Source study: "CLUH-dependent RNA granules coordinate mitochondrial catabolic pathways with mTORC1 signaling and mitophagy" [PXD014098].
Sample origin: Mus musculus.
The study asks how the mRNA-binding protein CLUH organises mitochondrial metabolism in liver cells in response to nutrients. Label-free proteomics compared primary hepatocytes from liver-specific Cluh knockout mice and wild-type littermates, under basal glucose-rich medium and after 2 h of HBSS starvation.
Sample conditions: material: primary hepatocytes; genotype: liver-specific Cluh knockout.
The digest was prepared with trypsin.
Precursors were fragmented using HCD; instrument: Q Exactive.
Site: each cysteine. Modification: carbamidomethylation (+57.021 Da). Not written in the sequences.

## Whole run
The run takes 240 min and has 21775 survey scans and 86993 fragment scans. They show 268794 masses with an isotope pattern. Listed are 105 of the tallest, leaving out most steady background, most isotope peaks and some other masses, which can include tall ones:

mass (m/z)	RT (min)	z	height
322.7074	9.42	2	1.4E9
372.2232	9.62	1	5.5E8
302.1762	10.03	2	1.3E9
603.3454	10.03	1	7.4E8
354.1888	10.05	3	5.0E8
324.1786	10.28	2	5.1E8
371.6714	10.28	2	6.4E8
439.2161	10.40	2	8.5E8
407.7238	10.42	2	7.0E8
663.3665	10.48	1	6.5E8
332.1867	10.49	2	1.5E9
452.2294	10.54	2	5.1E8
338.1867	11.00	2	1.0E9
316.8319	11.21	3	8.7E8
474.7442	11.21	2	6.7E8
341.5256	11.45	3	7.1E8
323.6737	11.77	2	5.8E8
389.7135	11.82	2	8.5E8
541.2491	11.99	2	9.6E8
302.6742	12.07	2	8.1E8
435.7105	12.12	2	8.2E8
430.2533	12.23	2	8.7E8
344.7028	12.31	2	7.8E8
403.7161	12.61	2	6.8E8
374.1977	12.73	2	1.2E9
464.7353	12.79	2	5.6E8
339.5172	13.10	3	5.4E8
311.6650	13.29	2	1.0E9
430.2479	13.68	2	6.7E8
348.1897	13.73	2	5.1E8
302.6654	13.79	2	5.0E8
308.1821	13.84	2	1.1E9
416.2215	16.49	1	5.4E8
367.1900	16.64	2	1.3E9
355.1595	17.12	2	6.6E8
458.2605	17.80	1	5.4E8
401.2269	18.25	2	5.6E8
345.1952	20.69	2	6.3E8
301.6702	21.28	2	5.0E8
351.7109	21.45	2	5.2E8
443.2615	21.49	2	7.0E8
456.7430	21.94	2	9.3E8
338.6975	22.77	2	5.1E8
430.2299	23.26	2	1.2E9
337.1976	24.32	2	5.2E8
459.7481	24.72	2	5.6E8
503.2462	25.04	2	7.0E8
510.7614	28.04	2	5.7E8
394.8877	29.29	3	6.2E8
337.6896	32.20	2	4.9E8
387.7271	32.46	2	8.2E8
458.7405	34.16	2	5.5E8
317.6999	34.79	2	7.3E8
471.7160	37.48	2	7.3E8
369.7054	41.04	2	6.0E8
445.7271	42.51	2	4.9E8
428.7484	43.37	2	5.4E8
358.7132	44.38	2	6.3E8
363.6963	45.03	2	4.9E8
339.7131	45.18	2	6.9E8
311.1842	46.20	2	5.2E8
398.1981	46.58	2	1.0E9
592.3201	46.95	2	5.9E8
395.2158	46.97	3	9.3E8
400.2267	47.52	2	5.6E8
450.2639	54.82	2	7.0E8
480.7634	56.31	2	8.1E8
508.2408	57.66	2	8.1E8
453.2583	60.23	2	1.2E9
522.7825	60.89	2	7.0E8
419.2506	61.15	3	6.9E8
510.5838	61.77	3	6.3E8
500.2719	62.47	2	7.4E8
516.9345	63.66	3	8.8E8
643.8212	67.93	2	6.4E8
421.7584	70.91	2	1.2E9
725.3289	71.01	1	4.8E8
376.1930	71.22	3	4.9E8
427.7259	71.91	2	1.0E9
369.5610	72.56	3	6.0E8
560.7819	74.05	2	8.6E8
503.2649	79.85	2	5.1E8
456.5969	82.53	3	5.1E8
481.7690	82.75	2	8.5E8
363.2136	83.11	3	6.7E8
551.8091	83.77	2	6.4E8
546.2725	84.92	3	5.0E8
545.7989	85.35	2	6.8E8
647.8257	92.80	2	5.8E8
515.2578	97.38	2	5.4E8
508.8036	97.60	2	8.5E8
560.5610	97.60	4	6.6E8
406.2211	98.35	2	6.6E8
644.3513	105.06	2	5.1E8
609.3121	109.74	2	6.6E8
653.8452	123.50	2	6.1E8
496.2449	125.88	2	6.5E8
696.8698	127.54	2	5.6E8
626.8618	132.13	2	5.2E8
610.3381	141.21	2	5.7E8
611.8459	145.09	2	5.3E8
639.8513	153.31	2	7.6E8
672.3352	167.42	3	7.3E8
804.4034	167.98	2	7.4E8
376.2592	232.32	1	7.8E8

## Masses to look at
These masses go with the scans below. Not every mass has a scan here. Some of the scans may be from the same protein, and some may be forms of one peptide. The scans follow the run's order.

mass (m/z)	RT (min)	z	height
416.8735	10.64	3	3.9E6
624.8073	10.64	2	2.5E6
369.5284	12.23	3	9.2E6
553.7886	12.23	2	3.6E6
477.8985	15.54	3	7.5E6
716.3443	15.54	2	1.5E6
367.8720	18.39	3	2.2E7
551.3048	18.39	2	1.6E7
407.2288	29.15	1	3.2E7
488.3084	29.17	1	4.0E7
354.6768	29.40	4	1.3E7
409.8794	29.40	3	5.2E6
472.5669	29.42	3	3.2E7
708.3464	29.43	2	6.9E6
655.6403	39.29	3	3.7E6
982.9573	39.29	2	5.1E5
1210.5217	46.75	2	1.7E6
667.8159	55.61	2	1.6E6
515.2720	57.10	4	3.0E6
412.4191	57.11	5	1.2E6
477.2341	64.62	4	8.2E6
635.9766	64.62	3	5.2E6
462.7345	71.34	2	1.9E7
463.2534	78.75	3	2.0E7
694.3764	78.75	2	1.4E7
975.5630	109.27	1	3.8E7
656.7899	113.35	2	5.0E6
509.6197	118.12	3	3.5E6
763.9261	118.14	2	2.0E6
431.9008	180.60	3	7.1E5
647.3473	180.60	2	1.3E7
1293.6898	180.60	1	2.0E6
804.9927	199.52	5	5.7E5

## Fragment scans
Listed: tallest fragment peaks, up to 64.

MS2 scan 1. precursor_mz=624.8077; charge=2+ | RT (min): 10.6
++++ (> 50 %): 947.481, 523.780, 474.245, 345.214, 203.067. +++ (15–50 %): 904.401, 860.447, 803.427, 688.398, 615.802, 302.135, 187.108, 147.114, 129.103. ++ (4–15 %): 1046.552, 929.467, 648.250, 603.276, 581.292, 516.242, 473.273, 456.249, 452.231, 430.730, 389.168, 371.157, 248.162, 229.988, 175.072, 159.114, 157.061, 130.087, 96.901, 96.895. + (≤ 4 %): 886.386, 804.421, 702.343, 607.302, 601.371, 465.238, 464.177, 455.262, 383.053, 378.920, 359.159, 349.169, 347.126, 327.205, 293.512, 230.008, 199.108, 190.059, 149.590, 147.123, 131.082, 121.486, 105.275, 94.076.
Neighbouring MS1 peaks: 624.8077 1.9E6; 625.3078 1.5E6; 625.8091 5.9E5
Peak annotations:
ion	m/z
y1-H2O	129.10
y1-NH3	130.09
y1	147.11
VS-CO internal	159.11
a2	175.07
VS internal	187.11
PT internal	199.11
b2	203.07
y2	248.16
b3	302.14
y3-H2O	327.21
y3	345.21
DVSG internal	359.16
b4-H2O	371.16
b4	389.17
y8++	430.73
y4-H2O	455.26
y4-NH3	456.25
y9-H2O++	465.24
y4	473.27
y9++	474.25
y10++	523.78
y11++	581.29
y5	601.37
p-H2O++	615.80
b7	648.25
y6	688.40
y7	803.43
y8	860.45
b9-H2O	886.39
b9	904.40
y9-H2O	929.47
y9	947.48
y10	1046.55
Best candidate: SDVSGDSKQPTK [near certain]
Protein: p21-activated protein kinase-interacting protein 1 (Pak1ip1, Q9DCE5)

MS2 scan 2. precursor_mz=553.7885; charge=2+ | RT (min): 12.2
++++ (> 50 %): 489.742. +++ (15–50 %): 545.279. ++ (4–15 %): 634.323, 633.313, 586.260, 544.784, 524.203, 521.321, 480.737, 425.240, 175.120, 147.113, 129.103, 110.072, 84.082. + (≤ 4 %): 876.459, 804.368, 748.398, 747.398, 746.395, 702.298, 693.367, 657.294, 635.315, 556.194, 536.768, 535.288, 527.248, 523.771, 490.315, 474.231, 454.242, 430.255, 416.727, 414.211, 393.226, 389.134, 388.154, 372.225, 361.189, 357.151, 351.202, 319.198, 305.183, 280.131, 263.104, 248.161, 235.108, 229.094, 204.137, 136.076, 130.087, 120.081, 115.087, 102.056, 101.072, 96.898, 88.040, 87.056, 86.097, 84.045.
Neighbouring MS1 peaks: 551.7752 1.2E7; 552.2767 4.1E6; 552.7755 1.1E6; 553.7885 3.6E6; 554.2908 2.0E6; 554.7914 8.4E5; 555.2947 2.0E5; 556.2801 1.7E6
Peak annotations:
ion	m/z
immonium K-NH3	84.08
immonium D	88.04
a2	115.09
immonium F	120.08
y1-H2O	129.10
y1-NH3	130.09
y1	147.11
b4	414.21
y7-NH3++	416.73
y7++	425.24
b9++	480.74
y4	521.32
p-H2O++	544.78
p-NH3++	545.28
b6	586.26
b7	657.29
y6	693.37
b8	804.37
Best candidate: AADRGDAFRK [near certain]
Protein: Small ribosomal subunit protein uS5m (Mrps5, Q99N87)

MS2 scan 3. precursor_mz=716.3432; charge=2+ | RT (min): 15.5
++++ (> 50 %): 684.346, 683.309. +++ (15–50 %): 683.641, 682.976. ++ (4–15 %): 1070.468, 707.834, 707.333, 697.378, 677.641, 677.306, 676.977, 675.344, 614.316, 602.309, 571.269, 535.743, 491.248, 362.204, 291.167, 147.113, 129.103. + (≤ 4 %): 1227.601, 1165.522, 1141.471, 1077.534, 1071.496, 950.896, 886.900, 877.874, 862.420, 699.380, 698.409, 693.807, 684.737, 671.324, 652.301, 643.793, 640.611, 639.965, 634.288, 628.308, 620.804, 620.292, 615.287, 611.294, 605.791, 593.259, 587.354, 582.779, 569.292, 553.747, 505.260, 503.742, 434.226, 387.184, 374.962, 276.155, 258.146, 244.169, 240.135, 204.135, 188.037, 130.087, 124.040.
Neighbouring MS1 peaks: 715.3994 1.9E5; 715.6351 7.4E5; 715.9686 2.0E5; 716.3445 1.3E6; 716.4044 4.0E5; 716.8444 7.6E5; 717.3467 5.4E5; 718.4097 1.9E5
Peak annotations:
ion	m/z
y1-H2O	129.10
y1-NH3	130.09
y1	147.11
y2	204.14
y3	291.17
y4	362.20
y5	491.25
b9++	535.74
b10++	571.27
y11++	614.32
y6	628.31
b12-H2O++	634.29
p-CH4SO++	684.35
p-H2O++	707.33
p-NH3++	707.83
Best candidate: GM(ox)PFRQAHEASGK [near certain]
Protein: Argininosuccinate lyase (Asl, Q91YI0)

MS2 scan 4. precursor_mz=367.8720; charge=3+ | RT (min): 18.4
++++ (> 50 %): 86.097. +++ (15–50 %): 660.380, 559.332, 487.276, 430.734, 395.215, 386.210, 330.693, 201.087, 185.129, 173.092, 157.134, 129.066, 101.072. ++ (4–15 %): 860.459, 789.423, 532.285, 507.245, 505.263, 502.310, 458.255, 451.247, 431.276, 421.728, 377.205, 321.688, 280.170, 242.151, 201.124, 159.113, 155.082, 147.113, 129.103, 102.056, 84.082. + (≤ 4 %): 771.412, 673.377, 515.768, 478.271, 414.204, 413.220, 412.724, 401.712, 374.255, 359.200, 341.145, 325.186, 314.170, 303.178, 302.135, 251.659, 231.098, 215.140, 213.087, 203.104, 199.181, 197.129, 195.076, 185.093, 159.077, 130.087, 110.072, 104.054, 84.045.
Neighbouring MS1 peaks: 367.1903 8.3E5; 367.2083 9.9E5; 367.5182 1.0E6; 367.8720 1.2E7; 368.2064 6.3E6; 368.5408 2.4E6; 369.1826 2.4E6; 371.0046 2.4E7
Peak annotations:
ion	m/z
immonium E-H2O	84.05
immonium K-NH3	84.08
immonium L/I	86.10
a2	101.07
immonium E	102.06
b2	129.07
y1-H2O	129.10
y1-NH3	130.09
y1	147.11
AL-CO internal	157.13
TG internal	159.08
AE-CO internal	173.09
AL internal	185.13
AE internal	201.09
ET-CO internal	203.10
ET-H2O internal	213.09
ET internal	231.10
b3	242.15
y5++	251.66
y6++	280.17
AET internal	302.14
LAE internal	314.17
y7-H2O++	321.69
y10+++	325.19
y7++	330.69
y3	374.26
y8-H2O++	386.21
y8++	395.22
y9-H2O++	421.73
y9++	430.73
y4	431.28
y10-H2O++	478.27
y10++	487.28
y5	502.31
y6	559.33
y7	660.38
y8-H2O	771.41
y8	789.42
y9	860.46
Best candidate: GALAETGAGARK [near certain]
Protein: Small ribosomal subunit protein uS5m (Mrps5, Q99N87)

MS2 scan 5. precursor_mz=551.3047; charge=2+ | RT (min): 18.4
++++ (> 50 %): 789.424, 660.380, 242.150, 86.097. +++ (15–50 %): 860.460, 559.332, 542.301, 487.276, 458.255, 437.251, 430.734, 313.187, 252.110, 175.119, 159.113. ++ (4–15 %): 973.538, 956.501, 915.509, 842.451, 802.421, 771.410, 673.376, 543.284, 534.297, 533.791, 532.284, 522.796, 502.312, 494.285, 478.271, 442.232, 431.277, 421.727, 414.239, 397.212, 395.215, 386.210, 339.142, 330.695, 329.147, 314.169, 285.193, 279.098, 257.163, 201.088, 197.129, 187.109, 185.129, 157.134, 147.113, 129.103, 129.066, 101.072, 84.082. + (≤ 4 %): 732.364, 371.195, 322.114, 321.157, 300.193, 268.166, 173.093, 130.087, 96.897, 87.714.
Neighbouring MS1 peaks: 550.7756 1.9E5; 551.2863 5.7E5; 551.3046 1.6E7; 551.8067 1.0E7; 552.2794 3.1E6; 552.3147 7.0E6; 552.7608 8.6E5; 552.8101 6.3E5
The same neutral mass as scan 4, in a different charge state and at about the same time. Shared peaks include that scan's y6, y7, y7++, y8, y8++, y9, y9++ and y10++.
Peak annotations:
ion	m/z
immonium K-NH3	84.08
immonium L/I	86.10
a2	101.07
b2	129.07
y1-H2O	129.10
y1-NH3	130.09
y1	147.11
AL-CO internal	157.13
AE-CO internal	173.09
AL internal	185.13
AE internal	201.09
b3	242.15
a4	285.19
b4	313.19
y7++	330.70
y8-H2O++	386.21
y8++	395.22
a5	414.24
y9-H2O++	421.73
y9++	430.73
y4	431.28
b5	442.23
y10-H2O++	478.27
y10++	487.28
y5	502.31
y11++	522.80
p-H2O++	542.30
b6	543.28
y6	559.33
y7	660.38
y8-H2O	771.41
y8	789.42
y9-H2O	842.45
y9	860.46
y10	973.54
Best candidate: GALAETGAGARK [near certain]
Protein: Small ribosomal subunit protein uS5m (Mrps5, Q99N87)

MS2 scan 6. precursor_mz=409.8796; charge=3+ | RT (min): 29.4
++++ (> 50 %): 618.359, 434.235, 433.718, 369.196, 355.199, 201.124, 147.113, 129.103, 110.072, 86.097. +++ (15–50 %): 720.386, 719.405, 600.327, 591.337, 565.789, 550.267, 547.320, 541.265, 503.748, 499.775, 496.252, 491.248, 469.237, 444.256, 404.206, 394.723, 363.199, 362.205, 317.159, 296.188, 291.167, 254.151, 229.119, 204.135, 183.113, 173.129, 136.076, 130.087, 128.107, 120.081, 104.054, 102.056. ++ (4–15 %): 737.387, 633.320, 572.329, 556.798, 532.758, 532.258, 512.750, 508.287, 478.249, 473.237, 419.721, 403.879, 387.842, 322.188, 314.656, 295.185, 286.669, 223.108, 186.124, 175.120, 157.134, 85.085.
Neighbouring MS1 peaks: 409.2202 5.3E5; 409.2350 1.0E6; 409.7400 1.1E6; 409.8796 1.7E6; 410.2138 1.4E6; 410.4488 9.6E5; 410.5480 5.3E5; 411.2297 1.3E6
Compared with scan 3, the neutral mass is about 204.05 Da lighter. Recurring here: scan 3's y1, y2, y3, y4 and y5. Moved by the same mass, divided by the ion's charge: scan 3's b9++ to 433.72 (b7++ here), b10++ to 469.24 (b8++ here).
Peak annotations:
ion	m/z
immonium E	102.06
immonium H	110.07
immonium F	120.08
y1-H2O	129.10
y1-NH3	130.09
y1	147.11
y2-H2O	186.12
y2	204.14
y3	291.17
y6++	314.66
y4	362.21
b6++	369.20
p-H2O+++	403.88
p-NH3+++	404.21
b7++	433.72
b8++	469.24
y5-H2O	473.24
y5	491.25
b9-H2O++	503.75
b9++	512.75
b10-H2O++	532.26
b10-H2O++ M+1	532.76
b10++	541.27
y10++	565.79
a5	572.33
b5	600.33
b6	737.39
Best candidate: PFRQAHEASGK [near certain]
Protein: Argininosuccinate lyase (Asl, Q91YI0)

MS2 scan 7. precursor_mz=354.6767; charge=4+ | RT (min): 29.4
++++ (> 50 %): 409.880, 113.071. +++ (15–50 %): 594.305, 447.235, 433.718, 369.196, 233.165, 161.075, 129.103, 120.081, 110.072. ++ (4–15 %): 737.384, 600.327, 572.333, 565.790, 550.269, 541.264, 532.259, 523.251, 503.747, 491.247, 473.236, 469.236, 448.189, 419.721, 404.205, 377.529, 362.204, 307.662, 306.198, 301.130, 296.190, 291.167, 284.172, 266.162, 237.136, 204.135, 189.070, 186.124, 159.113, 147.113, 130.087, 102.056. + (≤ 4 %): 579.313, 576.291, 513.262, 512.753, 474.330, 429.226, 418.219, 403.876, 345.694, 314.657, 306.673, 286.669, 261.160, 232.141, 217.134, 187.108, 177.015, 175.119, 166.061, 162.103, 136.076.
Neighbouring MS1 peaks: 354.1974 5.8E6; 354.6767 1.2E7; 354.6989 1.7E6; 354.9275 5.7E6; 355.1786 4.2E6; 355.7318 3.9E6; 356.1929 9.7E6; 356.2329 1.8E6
Relative to scan 3, this peptide measures about 15.99 Da lighter. Shared peaks include scan 3's y1, y2, y3, y4 and y5.
Peak annotations:
ion	m/z
immonium E	102.06
immonium H	110.07
immonium F	120.08
y1-H2O	129.10
y1-NH3	130.09
y1	147.11
a2	161.08
y2-H2O	186.12
y2-NH3	187.11
b2	189.07
y2	204.14
y3	291.17
y11++++	307.66
y6++	314.66
y4	362.20
y10+++	377.53
y11+++	409.88
y5-H2O	473.24
y5	491.25
y10++	565.79
PFRQA internal	600.33
PFRQAH internal	737.38
Best candidate: GMPFRQAHEASGK [near certain]
Protein: Argininosuccinate lyase (Asl, Q91YI0)

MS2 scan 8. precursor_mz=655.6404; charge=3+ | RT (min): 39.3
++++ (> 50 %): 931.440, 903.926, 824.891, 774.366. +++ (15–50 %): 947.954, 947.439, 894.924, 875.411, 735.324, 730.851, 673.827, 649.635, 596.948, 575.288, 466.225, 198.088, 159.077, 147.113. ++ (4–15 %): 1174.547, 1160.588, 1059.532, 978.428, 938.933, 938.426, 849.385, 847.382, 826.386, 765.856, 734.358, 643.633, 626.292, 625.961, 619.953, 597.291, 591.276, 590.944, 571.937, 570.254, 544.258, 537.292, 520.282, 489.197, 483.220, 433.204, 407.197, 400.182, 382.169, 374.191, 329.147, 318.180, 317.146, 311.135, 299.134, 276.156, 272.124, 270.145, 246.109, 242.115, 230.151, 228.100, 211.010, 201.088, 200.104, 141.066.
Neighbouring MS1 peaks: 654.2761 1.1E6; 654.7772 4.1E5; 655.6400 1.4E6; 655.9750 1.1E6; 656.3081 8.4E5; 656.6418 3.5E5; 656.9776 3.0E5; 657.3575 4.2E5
Peak annotations:
ion	m/z
b2-H2O	141.07
y1	147.11
b2	159.08
b3-H2O	198.09
SGT-H2O internal	228.10
TK internal	230.15
SGT internal	246.11
y2	276.16
b4-H2O	299.13
b4	317.15
b5-H2O	400.18
y3	407.20
y8++	466.23
y5	575.29
p-H2O+++	649.64
y12++	673.83
y13++	730.85
y6	735.32
y14-NH3++	765.86
y14++	774.37
y15++	824.89
y16++	875.41
y17-H2O++	894.92
y17++	903.93
y8	931.44
y18-H2O++	938.43
y18-NH3++	938.93
y18++	947.44
y9	1059.53
y10	1160.59
Best candidate: ASGTTSNGETKPVCPAMEK [near certain]
Protein: Sodium- and chloride-dependent GABA transporter 2 (Slc6a13, P31649)

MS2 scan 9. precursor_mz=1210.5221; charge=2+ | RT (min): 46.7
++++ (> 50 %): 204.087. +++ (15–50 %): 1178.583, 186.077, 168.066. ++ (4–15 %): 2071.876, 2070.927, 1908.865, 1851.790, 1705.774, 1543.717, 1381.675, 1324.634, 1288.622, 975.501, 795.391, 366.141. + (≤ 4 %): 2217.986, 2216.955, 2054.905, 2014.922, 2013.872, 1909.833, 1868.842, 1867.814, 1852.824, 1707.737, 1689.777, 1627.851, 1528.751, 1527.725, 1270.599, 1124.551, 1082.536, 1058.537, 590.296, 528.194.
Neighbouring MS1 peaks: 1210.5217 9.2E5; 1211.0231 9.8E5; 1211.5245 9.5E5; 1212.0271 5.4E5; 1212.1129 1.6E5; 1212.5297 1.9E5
Peak annotations: none
Best candidate: unknown

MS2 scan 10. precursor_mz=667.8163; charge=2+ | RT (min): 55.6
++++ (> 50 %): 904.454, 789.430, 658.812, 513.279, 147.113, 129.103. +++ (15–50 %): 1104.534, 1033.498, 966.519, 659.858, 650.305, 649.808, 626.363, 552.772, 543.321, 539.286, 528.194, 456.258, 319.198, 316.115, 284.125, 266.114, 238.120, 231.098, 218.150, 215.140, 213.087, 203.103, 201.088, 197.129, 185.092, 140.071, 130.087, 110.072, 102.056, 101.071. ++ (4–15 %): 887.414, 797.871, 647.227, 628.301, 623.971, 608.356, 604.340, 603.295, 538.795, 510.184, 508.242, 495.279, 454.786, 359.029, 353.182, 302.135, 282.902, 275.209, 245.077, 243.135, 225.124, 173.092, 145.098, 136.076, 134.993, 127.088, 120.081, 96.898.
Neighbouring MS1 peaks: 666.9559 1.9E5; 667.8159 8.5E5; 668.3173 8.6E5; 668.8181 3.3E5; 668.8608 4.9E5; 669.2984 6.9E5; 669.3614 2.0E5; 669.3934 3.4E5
Peak annotations: none
Best candidate: unidentified

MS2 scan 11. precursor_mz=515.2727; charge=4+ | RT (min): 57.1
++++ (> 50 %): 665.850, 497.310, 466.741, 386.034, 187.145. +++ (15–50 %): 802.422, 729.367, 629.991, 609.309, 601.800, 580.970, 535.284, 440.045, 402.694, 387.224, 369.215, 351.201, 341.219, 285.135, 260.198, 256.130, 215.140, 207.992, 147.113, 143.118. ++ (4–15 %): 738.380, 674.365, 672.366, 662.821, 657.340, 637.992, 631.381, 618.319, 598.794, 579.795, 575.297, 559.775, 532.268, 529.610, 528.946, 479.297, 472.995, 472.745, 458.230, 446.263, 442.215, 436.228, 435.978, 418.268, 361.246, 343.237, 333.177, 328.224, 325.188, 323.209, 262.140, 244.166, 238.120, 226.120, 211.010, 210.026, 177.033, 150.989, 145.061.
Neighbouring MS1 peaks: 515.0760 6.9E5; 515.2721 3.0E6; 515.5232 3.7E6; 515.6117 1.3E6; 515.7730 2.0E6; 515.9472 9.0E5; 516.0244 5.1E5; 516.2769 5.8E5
Peak annotations:
ion	m/z
a2	143.12
y1	147.11
y2	262.14
y3	333.18
y15++++	435.98
y15++++ M+1	436.23
y4	446.26
y16++++	472.75
y16++++ M+1	473.00
y14+++	535.28
y15+++	580.97
y16+++	629.99
b17+++	637.99
b13++	738.38
y14++	802.42
Best candidate: GLFHGLARQETHQHLADK [very likely]
Protein: Small ribosomal subunit protein uS5m (Mrps5, Q99N87)

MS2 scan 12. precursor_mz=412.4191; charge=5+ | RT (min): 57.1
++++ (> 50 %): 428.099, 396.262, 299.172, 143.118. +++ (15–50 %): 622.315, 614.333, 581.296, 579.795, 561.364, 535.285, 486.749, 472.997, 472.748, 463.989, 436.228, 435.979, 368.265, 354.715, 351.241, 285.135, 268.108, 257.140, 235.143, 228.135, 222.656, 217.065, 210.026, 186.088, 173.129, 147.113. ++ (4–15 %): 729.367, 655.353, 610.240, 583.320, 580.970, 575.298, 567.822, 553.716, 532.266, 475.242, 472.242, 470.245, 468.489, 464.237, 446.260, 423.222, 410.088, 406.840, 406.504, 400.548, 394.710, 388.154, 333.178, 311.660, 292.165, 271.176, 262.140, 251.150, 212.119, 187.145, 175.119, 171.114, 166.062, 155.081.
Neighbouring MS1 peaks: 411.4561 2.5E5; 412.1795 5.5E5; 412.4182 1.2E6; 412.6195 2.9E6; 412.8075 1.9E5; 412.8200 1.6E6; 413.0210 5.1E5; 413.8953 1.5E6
The same neutral mass as scan 11, in a different charge state and at about the same time. The peaks in common include scan 11's y1, y2, y3, y4, y14+++ and y15+++.
Peak annotations:
ion	m/z
a2	143.12
y1	147.11
b2	171.11
y2	262.14
y5++	292.17
y3	333.18
y4	446.26
y8++	475.24
y14+++	535.29
y15+++	580.97
y5	583.32
b13-H2O++	729.37
Best candidate: GLFHGLARQETHQHLADK [near certain]
Protein: Small ribosomal subunit protein uS5m (Mrps5, Q99N87)

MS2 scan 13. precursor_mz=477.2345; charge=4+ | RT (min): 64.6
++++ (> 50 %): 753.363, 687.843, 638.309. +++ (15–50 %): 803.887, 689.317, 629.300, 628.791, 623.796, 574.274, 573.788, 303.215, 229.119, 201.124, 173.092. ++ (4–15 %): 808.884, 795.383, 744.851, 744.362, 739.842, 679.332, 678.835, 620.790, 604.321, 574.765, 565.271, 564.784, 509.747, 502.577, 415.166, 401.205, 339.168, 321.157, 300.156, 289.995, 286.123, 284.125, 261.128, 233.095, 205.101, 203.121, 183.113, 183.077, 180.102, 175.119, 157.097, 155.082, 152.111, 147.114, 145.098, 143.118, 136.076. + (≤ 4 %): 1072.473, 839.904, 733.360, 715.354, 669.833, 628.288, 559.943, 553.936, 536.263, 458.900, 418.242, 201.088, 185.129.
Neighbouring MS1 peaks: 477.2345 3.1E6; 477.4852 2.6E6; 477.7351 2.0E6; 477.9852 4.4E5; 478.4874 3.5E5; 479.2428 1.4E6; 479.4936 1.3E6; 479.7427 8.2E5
Peak annotations:
ion	m/z
AT-CO internal	145.10
y1	147.11
y2++	152.11
AT-H2O internal	155.08
AT internal	173.09
EA-H2O internal	183.08
EA internal	201.09
a2	201.12
TM-CO internal	205.10
b2	229.12
TM internal	233.10
b3	300.16
y2	303.22
b4	401.21
y3	418.24
y10+++	458.90
y11+++	502.58
y12+++	536.26
y13+++	559.94
y8-H2O++	564.78
y8-NH3++	565.27
y8++	573.79
y4	604.32
y9-H2O++	629.30
y9++	638.31
y10-H2O++	678.84
y10-NH3++	679.33
y10++	687.84
y5-H2O	715.35
y5	733.36
y11-H2O++	744.36
b12++	744.85
y11++	753.36
y12++	803.89
Best candidate: VEATMVEQREEWDRK [near certain]
Protein: Small ribosomal subunit protein uS5m (Mrps5, Q99N87)

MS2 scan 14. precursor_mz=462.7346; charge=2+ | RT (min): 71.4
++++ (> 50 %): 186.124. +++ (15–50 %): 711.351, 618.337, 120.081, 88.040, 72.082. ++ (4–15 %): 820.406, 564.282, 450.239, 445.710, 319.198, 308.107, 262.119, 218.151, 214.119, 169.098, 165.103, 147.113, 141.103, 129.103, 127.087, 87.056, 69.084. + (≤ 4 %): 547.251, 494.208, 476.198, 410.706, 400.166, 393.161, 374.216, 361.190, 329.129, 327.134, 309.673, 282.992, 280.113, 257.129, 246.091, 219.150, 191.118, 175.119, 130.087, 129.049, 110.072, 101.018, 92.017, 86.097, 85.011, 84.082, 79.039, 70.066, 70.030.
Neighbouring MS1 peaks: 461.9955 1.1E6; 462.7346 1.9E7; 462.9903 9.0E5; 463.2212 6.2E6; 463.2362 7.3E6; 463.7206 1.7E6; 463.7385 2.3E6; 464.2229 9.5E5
Peak annotations:
ion	m/z
immonium V	72.08
immonium K-NH3	84.08
a1	87.06
immonium F	120.08
y1-H2O	129.10
y1-NH3	130.09
y1	147.11
a2	186.12
b2	214.12
y2	218.15
NM internal	246.09
FN internal	262.12
y3	319.20
b3	361.19
FNM internal	393.16
y4	450.24
FNMT internal	494.21
y5-NH3	547.25
y5	564.28
y6	711.35
Best candidate: NVFNMTAK [near certain]
Protein: Small ribosomal subunit protein uS5m (Mrps5, Q99N87)

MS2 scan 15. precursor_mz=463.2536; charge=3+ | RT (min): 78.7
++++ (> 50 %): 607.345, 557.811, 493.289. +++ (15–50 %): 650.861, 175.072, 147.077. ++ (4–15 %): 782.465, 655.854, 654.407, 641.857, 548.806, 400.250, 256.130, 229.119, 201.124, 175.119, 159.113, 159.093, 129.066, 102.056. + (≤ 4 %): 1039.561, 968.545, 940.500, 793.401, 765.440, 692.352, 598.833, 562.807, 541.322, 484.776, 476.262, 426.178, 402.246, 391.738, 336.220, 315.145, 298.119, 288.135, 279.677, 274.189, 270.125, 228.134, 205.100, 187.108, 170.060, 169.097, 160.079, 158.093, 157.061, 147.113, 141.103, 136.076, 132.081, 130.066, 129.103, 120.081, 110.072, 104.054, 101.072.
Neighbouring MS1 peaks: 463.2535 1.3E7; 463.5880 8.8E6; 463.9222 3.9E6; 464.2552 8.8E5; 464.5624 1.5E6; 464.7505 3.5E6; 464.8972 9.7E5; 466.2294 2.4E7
Peak annotations:
ion	m/z
immonium Q	101.07
immonium E	102.06
a2	147.08
b2-H2O	157.06
y1-NH3	158.09
immonium W	159.09
SV-CO internal	159.11
SV-H2O internal	169.10
b2	175.07
y1	175.12
SV internal	187.11
VE-CO internal	201.12
QV internal	228.13
VE internal	229.12
b3-H2O	256.13
y2	274.19
y4++	279.68
WQ internal	315.15
y5++	336.22
y6-NH3++	391.74
y6++	400.25
y3	402.25
y7-NH3++	484.78
y7++	493.29
y4-NH3	541.32
y8-H2O++	548.81
y8++	557.81
y9-NH3++	598.83
y9++	607.35
y10-H2O++	641.86
y10++	650.86
y5-NH3	654.41
y6-NH3	782.47
y7-NH3	968.55
Best candidate: SSVEWQIRQVR [near certain]
Protein: Argininosuccinate lyase (Asl, Q91YI0)

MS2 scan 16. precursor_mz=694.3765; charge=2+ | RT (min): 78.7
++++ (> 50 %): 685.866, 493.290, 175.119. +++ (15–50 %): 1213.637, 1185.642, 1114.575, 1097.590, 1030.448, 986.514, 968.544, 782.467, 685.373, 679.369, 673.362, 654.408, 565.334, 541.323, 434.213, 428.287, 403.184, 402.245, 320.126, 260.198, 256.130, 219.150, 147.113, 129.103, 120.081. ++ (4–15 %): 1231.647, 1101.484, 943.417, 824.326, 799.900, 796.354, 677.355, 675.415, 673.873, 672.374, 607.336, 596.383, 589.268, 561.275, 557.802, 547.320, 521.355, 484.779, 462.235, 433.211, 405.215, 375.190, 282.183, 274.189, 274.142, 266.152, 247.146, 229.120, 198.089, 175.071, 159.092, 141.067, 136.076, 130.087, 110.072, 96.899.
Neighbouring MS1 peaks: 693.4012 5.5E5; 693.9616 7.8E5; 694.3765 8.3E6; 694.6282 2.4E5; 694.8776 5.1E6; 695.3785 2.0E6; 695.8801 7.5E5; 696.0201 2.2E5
Same neutral mass as scan 15, in a different charge state and at about the same time. Shared peaks include that scan's b2, y1, y2, y3, y7++, y8++ and y9++.
Peak annotations:
ion	m/z
immonium W	159.09
b2	175.07
y1	175.12
VE internal	229.12
b3-H2O	256.13
b3	274.14
y2	274.19
a4	375.19
y3	402.25
b4	403.18
y7-NH3++	484.78
y7++	493.29
y4-NH3	541.32
y8++	557.80
b5	589.27
y9++	607.34
y5-NH3	654.41
p-H2O++	685.37
p-NH3++	685.87
y6-NH3	782.47
y7-NH3	968.54
b8	986.51
y8-NH3	1097.59
b9	1114.58
a10	1185.64
b10	1213.64
Best candidate: SSVEWQIRQVR [near certain]
Protein: Argininosuccinate lyase (Asl, Q91YI0)

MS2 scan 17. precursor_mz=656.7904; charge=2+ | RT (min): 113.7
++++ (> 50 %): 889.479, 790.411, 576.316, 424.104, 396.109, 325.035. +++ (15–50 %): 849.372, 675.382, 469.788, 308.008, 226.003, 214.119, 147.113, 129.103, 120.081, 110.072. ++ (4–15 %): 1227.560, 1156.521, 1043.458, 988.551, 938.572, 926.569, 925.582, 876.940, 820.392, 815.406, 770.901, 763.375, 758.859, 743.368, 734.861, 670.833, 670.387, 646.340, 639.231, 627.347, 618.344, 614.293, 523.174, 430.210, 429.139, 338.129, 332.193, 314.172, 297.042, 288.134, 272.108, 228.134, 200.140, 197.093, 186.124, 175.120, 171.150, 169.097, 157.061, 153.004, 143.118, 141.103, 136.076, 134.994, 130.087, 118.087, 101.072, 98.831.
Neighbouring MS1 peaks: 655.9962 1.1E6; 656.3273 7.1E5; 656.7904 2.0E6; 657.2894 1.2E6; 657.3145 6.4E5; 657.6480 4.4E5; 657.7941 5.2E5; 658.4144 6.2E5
Peak annotations: none
Best candidate: not identified

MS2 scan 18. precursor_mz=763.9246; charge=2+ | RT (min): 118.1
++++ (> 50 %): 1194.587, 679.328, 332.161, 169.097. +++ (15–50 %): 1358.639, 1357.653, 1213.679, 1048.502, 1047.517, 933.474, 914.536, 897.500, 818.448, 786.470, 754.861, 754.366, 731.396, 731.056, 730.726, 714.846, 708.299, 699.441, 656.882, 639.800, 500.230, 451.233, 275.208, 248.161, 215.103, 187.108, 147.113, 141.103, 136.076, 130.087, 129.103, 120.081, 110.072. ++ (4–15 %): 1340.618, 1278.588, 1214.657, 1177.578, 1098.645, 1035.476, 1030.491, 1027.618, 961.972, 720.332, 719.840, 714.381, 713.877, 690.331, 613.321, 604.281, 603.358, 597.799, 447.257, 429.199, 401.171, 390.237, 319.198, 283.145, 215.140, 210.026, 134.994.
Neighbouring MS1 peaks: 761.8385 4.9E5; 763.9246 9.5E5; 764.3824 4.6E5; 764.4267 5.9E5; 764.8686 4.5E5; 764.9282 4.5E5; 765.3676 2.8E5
Peak annotations:
ion	m/z
y1-H2O	129.10
y1-NH3	130.09
y1	147.11
a2	187.11
b2	215.10
y2	275.21
y3	390.24
b4	429.20
b5	500.23
b6	613.32
y12++	656.88
y6	699.44
y7	786.47
y8-NH3	897.50
y8	914.54
y9	1027.62
y10	1098.65
y11	1213.68
Best candidate: DVVDALQSPLVDKK [near certain]
Protein: Acyl-coenzyme A thioesterase 1 (Acot1, O55137)

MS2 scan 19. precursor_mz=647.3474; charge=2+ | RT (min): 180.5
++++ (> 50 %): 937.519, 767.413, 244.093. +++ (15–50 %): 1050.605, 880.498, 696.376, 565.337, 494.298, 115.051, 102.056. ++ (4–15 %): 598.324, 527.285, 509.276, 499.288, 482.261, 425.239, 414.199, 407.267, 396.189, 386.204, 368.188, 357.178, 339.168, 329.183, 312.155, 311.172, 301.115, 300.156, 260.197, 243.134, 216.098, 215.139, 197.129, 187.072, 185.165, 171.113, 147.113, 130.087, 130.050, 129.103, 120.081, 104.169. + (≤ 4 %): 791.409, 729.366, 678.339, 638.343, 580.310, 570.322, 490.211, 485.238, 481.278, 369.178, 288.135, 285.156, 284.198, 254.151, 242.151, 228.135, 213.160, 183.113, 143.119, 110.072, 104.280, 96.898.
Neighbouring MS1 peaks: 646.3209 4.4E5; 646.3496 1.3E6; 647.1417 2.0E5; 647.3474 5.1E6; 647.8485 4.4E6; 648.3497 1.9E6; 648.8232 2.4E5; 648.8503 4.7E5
Peak annotations:
ion	m/z
immonium E	102.06
b2	115.05
immonium F	120.08
y1-H2O	129.10
y1-NH3	130.09
LG-CO internal	143.12
y1	147.11
LG internal	171.11
GE internal	187.07
EL-CO internal	215.14
a3	216.10
GLA internal	242.15
EL internal	243.13
b3	244.09
y2	260.20
LGL internal	284.20
GEL internal	300.16
a4	329.18
b4-H2O	339.17
b4	357.18
a5	386.20
b5-H2O	396.19
y3	407.27
b5	414.20
y4	494.30
a6	499.29
b6-H2O	509.28
b6	527.29
y5	565.34
a7	570.32
b7-H2O	580.31
b7	598.32
p-H2O++	638.34
y6	696.38
b8	729.37
y7	767.41
y8	880.50
y9	937.52
y10	1050.61
Best candidate: GGELGLAMASFLK [near certain]
Protein: Acyl-coenzyme A thioesterase 1 (Acot1, O55137) (or a close relative)

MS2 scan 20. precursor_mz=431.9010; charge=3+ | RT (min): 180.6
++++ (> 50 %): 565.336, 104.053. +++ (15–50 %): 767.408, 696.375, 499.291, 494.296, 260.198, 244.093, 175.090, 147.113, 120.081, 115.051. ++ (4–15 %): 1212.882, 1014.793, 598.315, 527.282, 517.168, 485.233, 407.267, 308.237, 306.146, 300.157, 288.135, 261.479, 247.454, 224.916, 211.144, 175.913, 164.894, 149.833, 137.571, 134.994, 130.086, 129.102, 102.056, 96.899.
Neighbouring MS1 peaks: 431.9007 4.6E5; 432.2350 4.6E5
Same neutral mass as scan 19, at another charge and at about the same time. The peaks in common include scan 19's b7, y1, y2, y3, y4, y5, y6 and y7.
Peak annotations:
ion	m/z
immonium E	102.06
immonium M	104.05
b2	115.05
immonium F	120.08
y1-H2O	129.10
y1-NH3	130.09
y1	147.11
b3	244.09
y2	260.20
ASF-H2O internal	288.14
GEL internal	300.16
ASF internal	306.15
y3	407.27
y4	494.30
a6	499.29
b6	527.28
y5	565.34
b7	598.32
y6	696.38
y7	767.41
Best candidate: GGELGLAMASFLK [near certain]
Protein: Acyl-coenzyme A thioesterase 1 (Acot1, O55137) (or a close relative)

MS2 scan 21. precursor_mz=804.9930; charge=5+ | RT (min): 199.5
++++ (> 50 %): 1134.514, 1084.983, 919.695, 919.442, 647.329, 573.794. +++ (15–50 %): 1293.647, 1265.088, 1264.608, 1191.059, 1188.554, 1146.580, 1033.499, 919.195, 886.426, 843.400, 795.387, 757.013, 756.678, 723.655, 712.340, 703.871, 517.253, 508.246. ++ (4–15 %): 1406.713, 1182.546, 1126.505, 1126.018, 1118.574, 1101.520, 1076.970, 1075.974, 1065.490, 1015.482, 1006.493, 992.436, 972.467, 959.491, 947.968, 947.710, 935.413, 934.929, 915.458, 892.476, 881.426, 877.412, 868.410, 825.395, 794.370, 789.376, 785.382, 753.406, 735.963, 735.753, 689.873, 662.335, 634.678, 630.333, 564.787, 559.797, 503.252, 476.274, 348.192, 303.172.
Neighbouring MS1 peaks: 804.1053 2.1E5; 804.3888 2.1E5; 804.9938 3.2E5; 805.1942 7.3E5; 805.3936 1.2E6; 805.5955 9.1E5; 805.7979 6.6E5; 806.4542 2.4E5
Peak annotations:
ion	m/z
b3	348.19
y4	476.27
y6	662.34
y18+++	723.66
y19+++	756.68
y19+++ M+1	757.01
y20+++	794.37
y7	825.40
y21+++	843.40
y14-H2O++	868.41
y14++	877.41
y15++	934.93
y8	972.47
y16++	992.44
y18-H2O++	1075.97
y18++	1084.98
y9	1101.52
y19-NH3++	1126.02
y19++	1134.51
b30+++	1182.55
y10	1188.55
y20++	1191.06
y21++	1264.61
Best candidate: SFIPVERSDTTFLFLVGQDDHNWKSEFYADEISK [very likely]
Protein: Acyl-coenzyme A thioesterase 1 (Acot1, O55137) (or a close relative)

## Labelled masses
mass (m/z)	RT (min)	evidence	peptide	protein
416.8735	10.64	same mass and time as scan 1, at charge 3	SDVSGDSKQPTK	Pak1ip1
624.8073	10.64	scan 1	SDVSGDSKQPTK	Pak1ip1
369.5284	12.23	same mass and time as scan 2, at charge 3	AADRGDAFRK	Mrps5
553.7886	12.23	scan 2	AADRGDAFRK	Mrps5
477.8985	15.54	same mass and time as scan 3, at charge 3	GM(ox)PFRQAHEASGK	Asl
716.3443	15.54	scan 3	GM(ox)PFRQAHEASGK	Asl
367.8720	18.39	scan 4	GALAETGAGARK	Mrps5
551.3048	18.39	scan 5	GALAETGAGARK	Mrps5
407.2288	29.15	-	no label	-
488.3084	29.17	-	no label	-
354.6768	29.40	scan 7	GMPFRQAHEASGK	Asl
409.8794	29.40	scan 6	PFRQAHEASGK	Asl
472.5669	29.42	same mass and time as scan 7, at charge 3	GMPFRQAHEASGK	Asl
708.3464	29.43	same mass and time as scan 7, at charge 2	GMPFRQAHEASGK	Asl
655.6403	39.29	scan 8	ASGTTSNGETKPVCPAMEK	Slc6a13
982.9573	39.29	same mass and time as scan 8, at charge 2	ASGTTSNGETKPVCPAMEK	Slc6a13
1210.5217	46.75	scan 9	no label	-
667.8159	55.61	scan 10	no label	-
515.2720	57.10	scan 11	GLFHGLARQETHQHLADK	Mrps5
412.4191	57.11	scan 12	GLFHGLARQETHQHLADK	Mrps5
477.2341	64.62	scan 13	VEATMVEQREEWDRK	Mrps5
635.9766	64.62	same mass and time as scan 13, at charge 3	VEATMVEQREEWDRK	Mrps5
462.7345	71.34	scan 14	NVFNMTAK	Mrps5
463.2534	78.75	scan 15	SSVEWQIRQVR	Asl
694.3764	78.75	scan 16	SSVEWQIRQVR	Asl
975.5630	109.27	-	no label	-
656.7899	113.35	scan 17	no label	-
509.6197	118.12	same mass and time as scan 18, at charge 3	DVVDALQSPLVDKK	Acot1
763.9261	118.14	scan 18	DVVDALQSPLVDKK	Acot1
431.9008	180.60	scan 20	GGELGLAMASFLK	Acot1 (or a close relative)
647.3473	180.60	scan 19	GGELGLAMASFLK	Acot1 (or a close relative)
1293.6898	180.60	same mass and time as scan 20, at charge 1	GGELGLAMASFLK	Acot1 (or a close relative)
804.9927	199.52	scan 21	SFIPVERSDTTFLFLVGQDDHNWKSEFYADEISK	Acot1 (or a close relative)

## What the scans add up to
- Scans 2, 4, 5, 11, 12, 13 and 14: 5 peptides of Small ribosomal subunit protein uS5m (Mrps5, Q99N87). These scans cover residues 103-114, 170-184, 229-236, 263-272 and 350-367 of its 432 residues.
- Scans 3, 6, 7, 15 and 16: 3 peptides of Argininosuccinate lyase (Asl, Q91YI0). These scans cover residues 381-393 and 446-456 of its 464 residues.
- Scans 18, 19, 20 and 21: 3 peptides of Acyl-coenzyme A thioesterase 1 (Acot1, O55137). These scans cover residues 234-246 and 291-338 of its 419 residues. 2 of the peptides could also come from a close relative.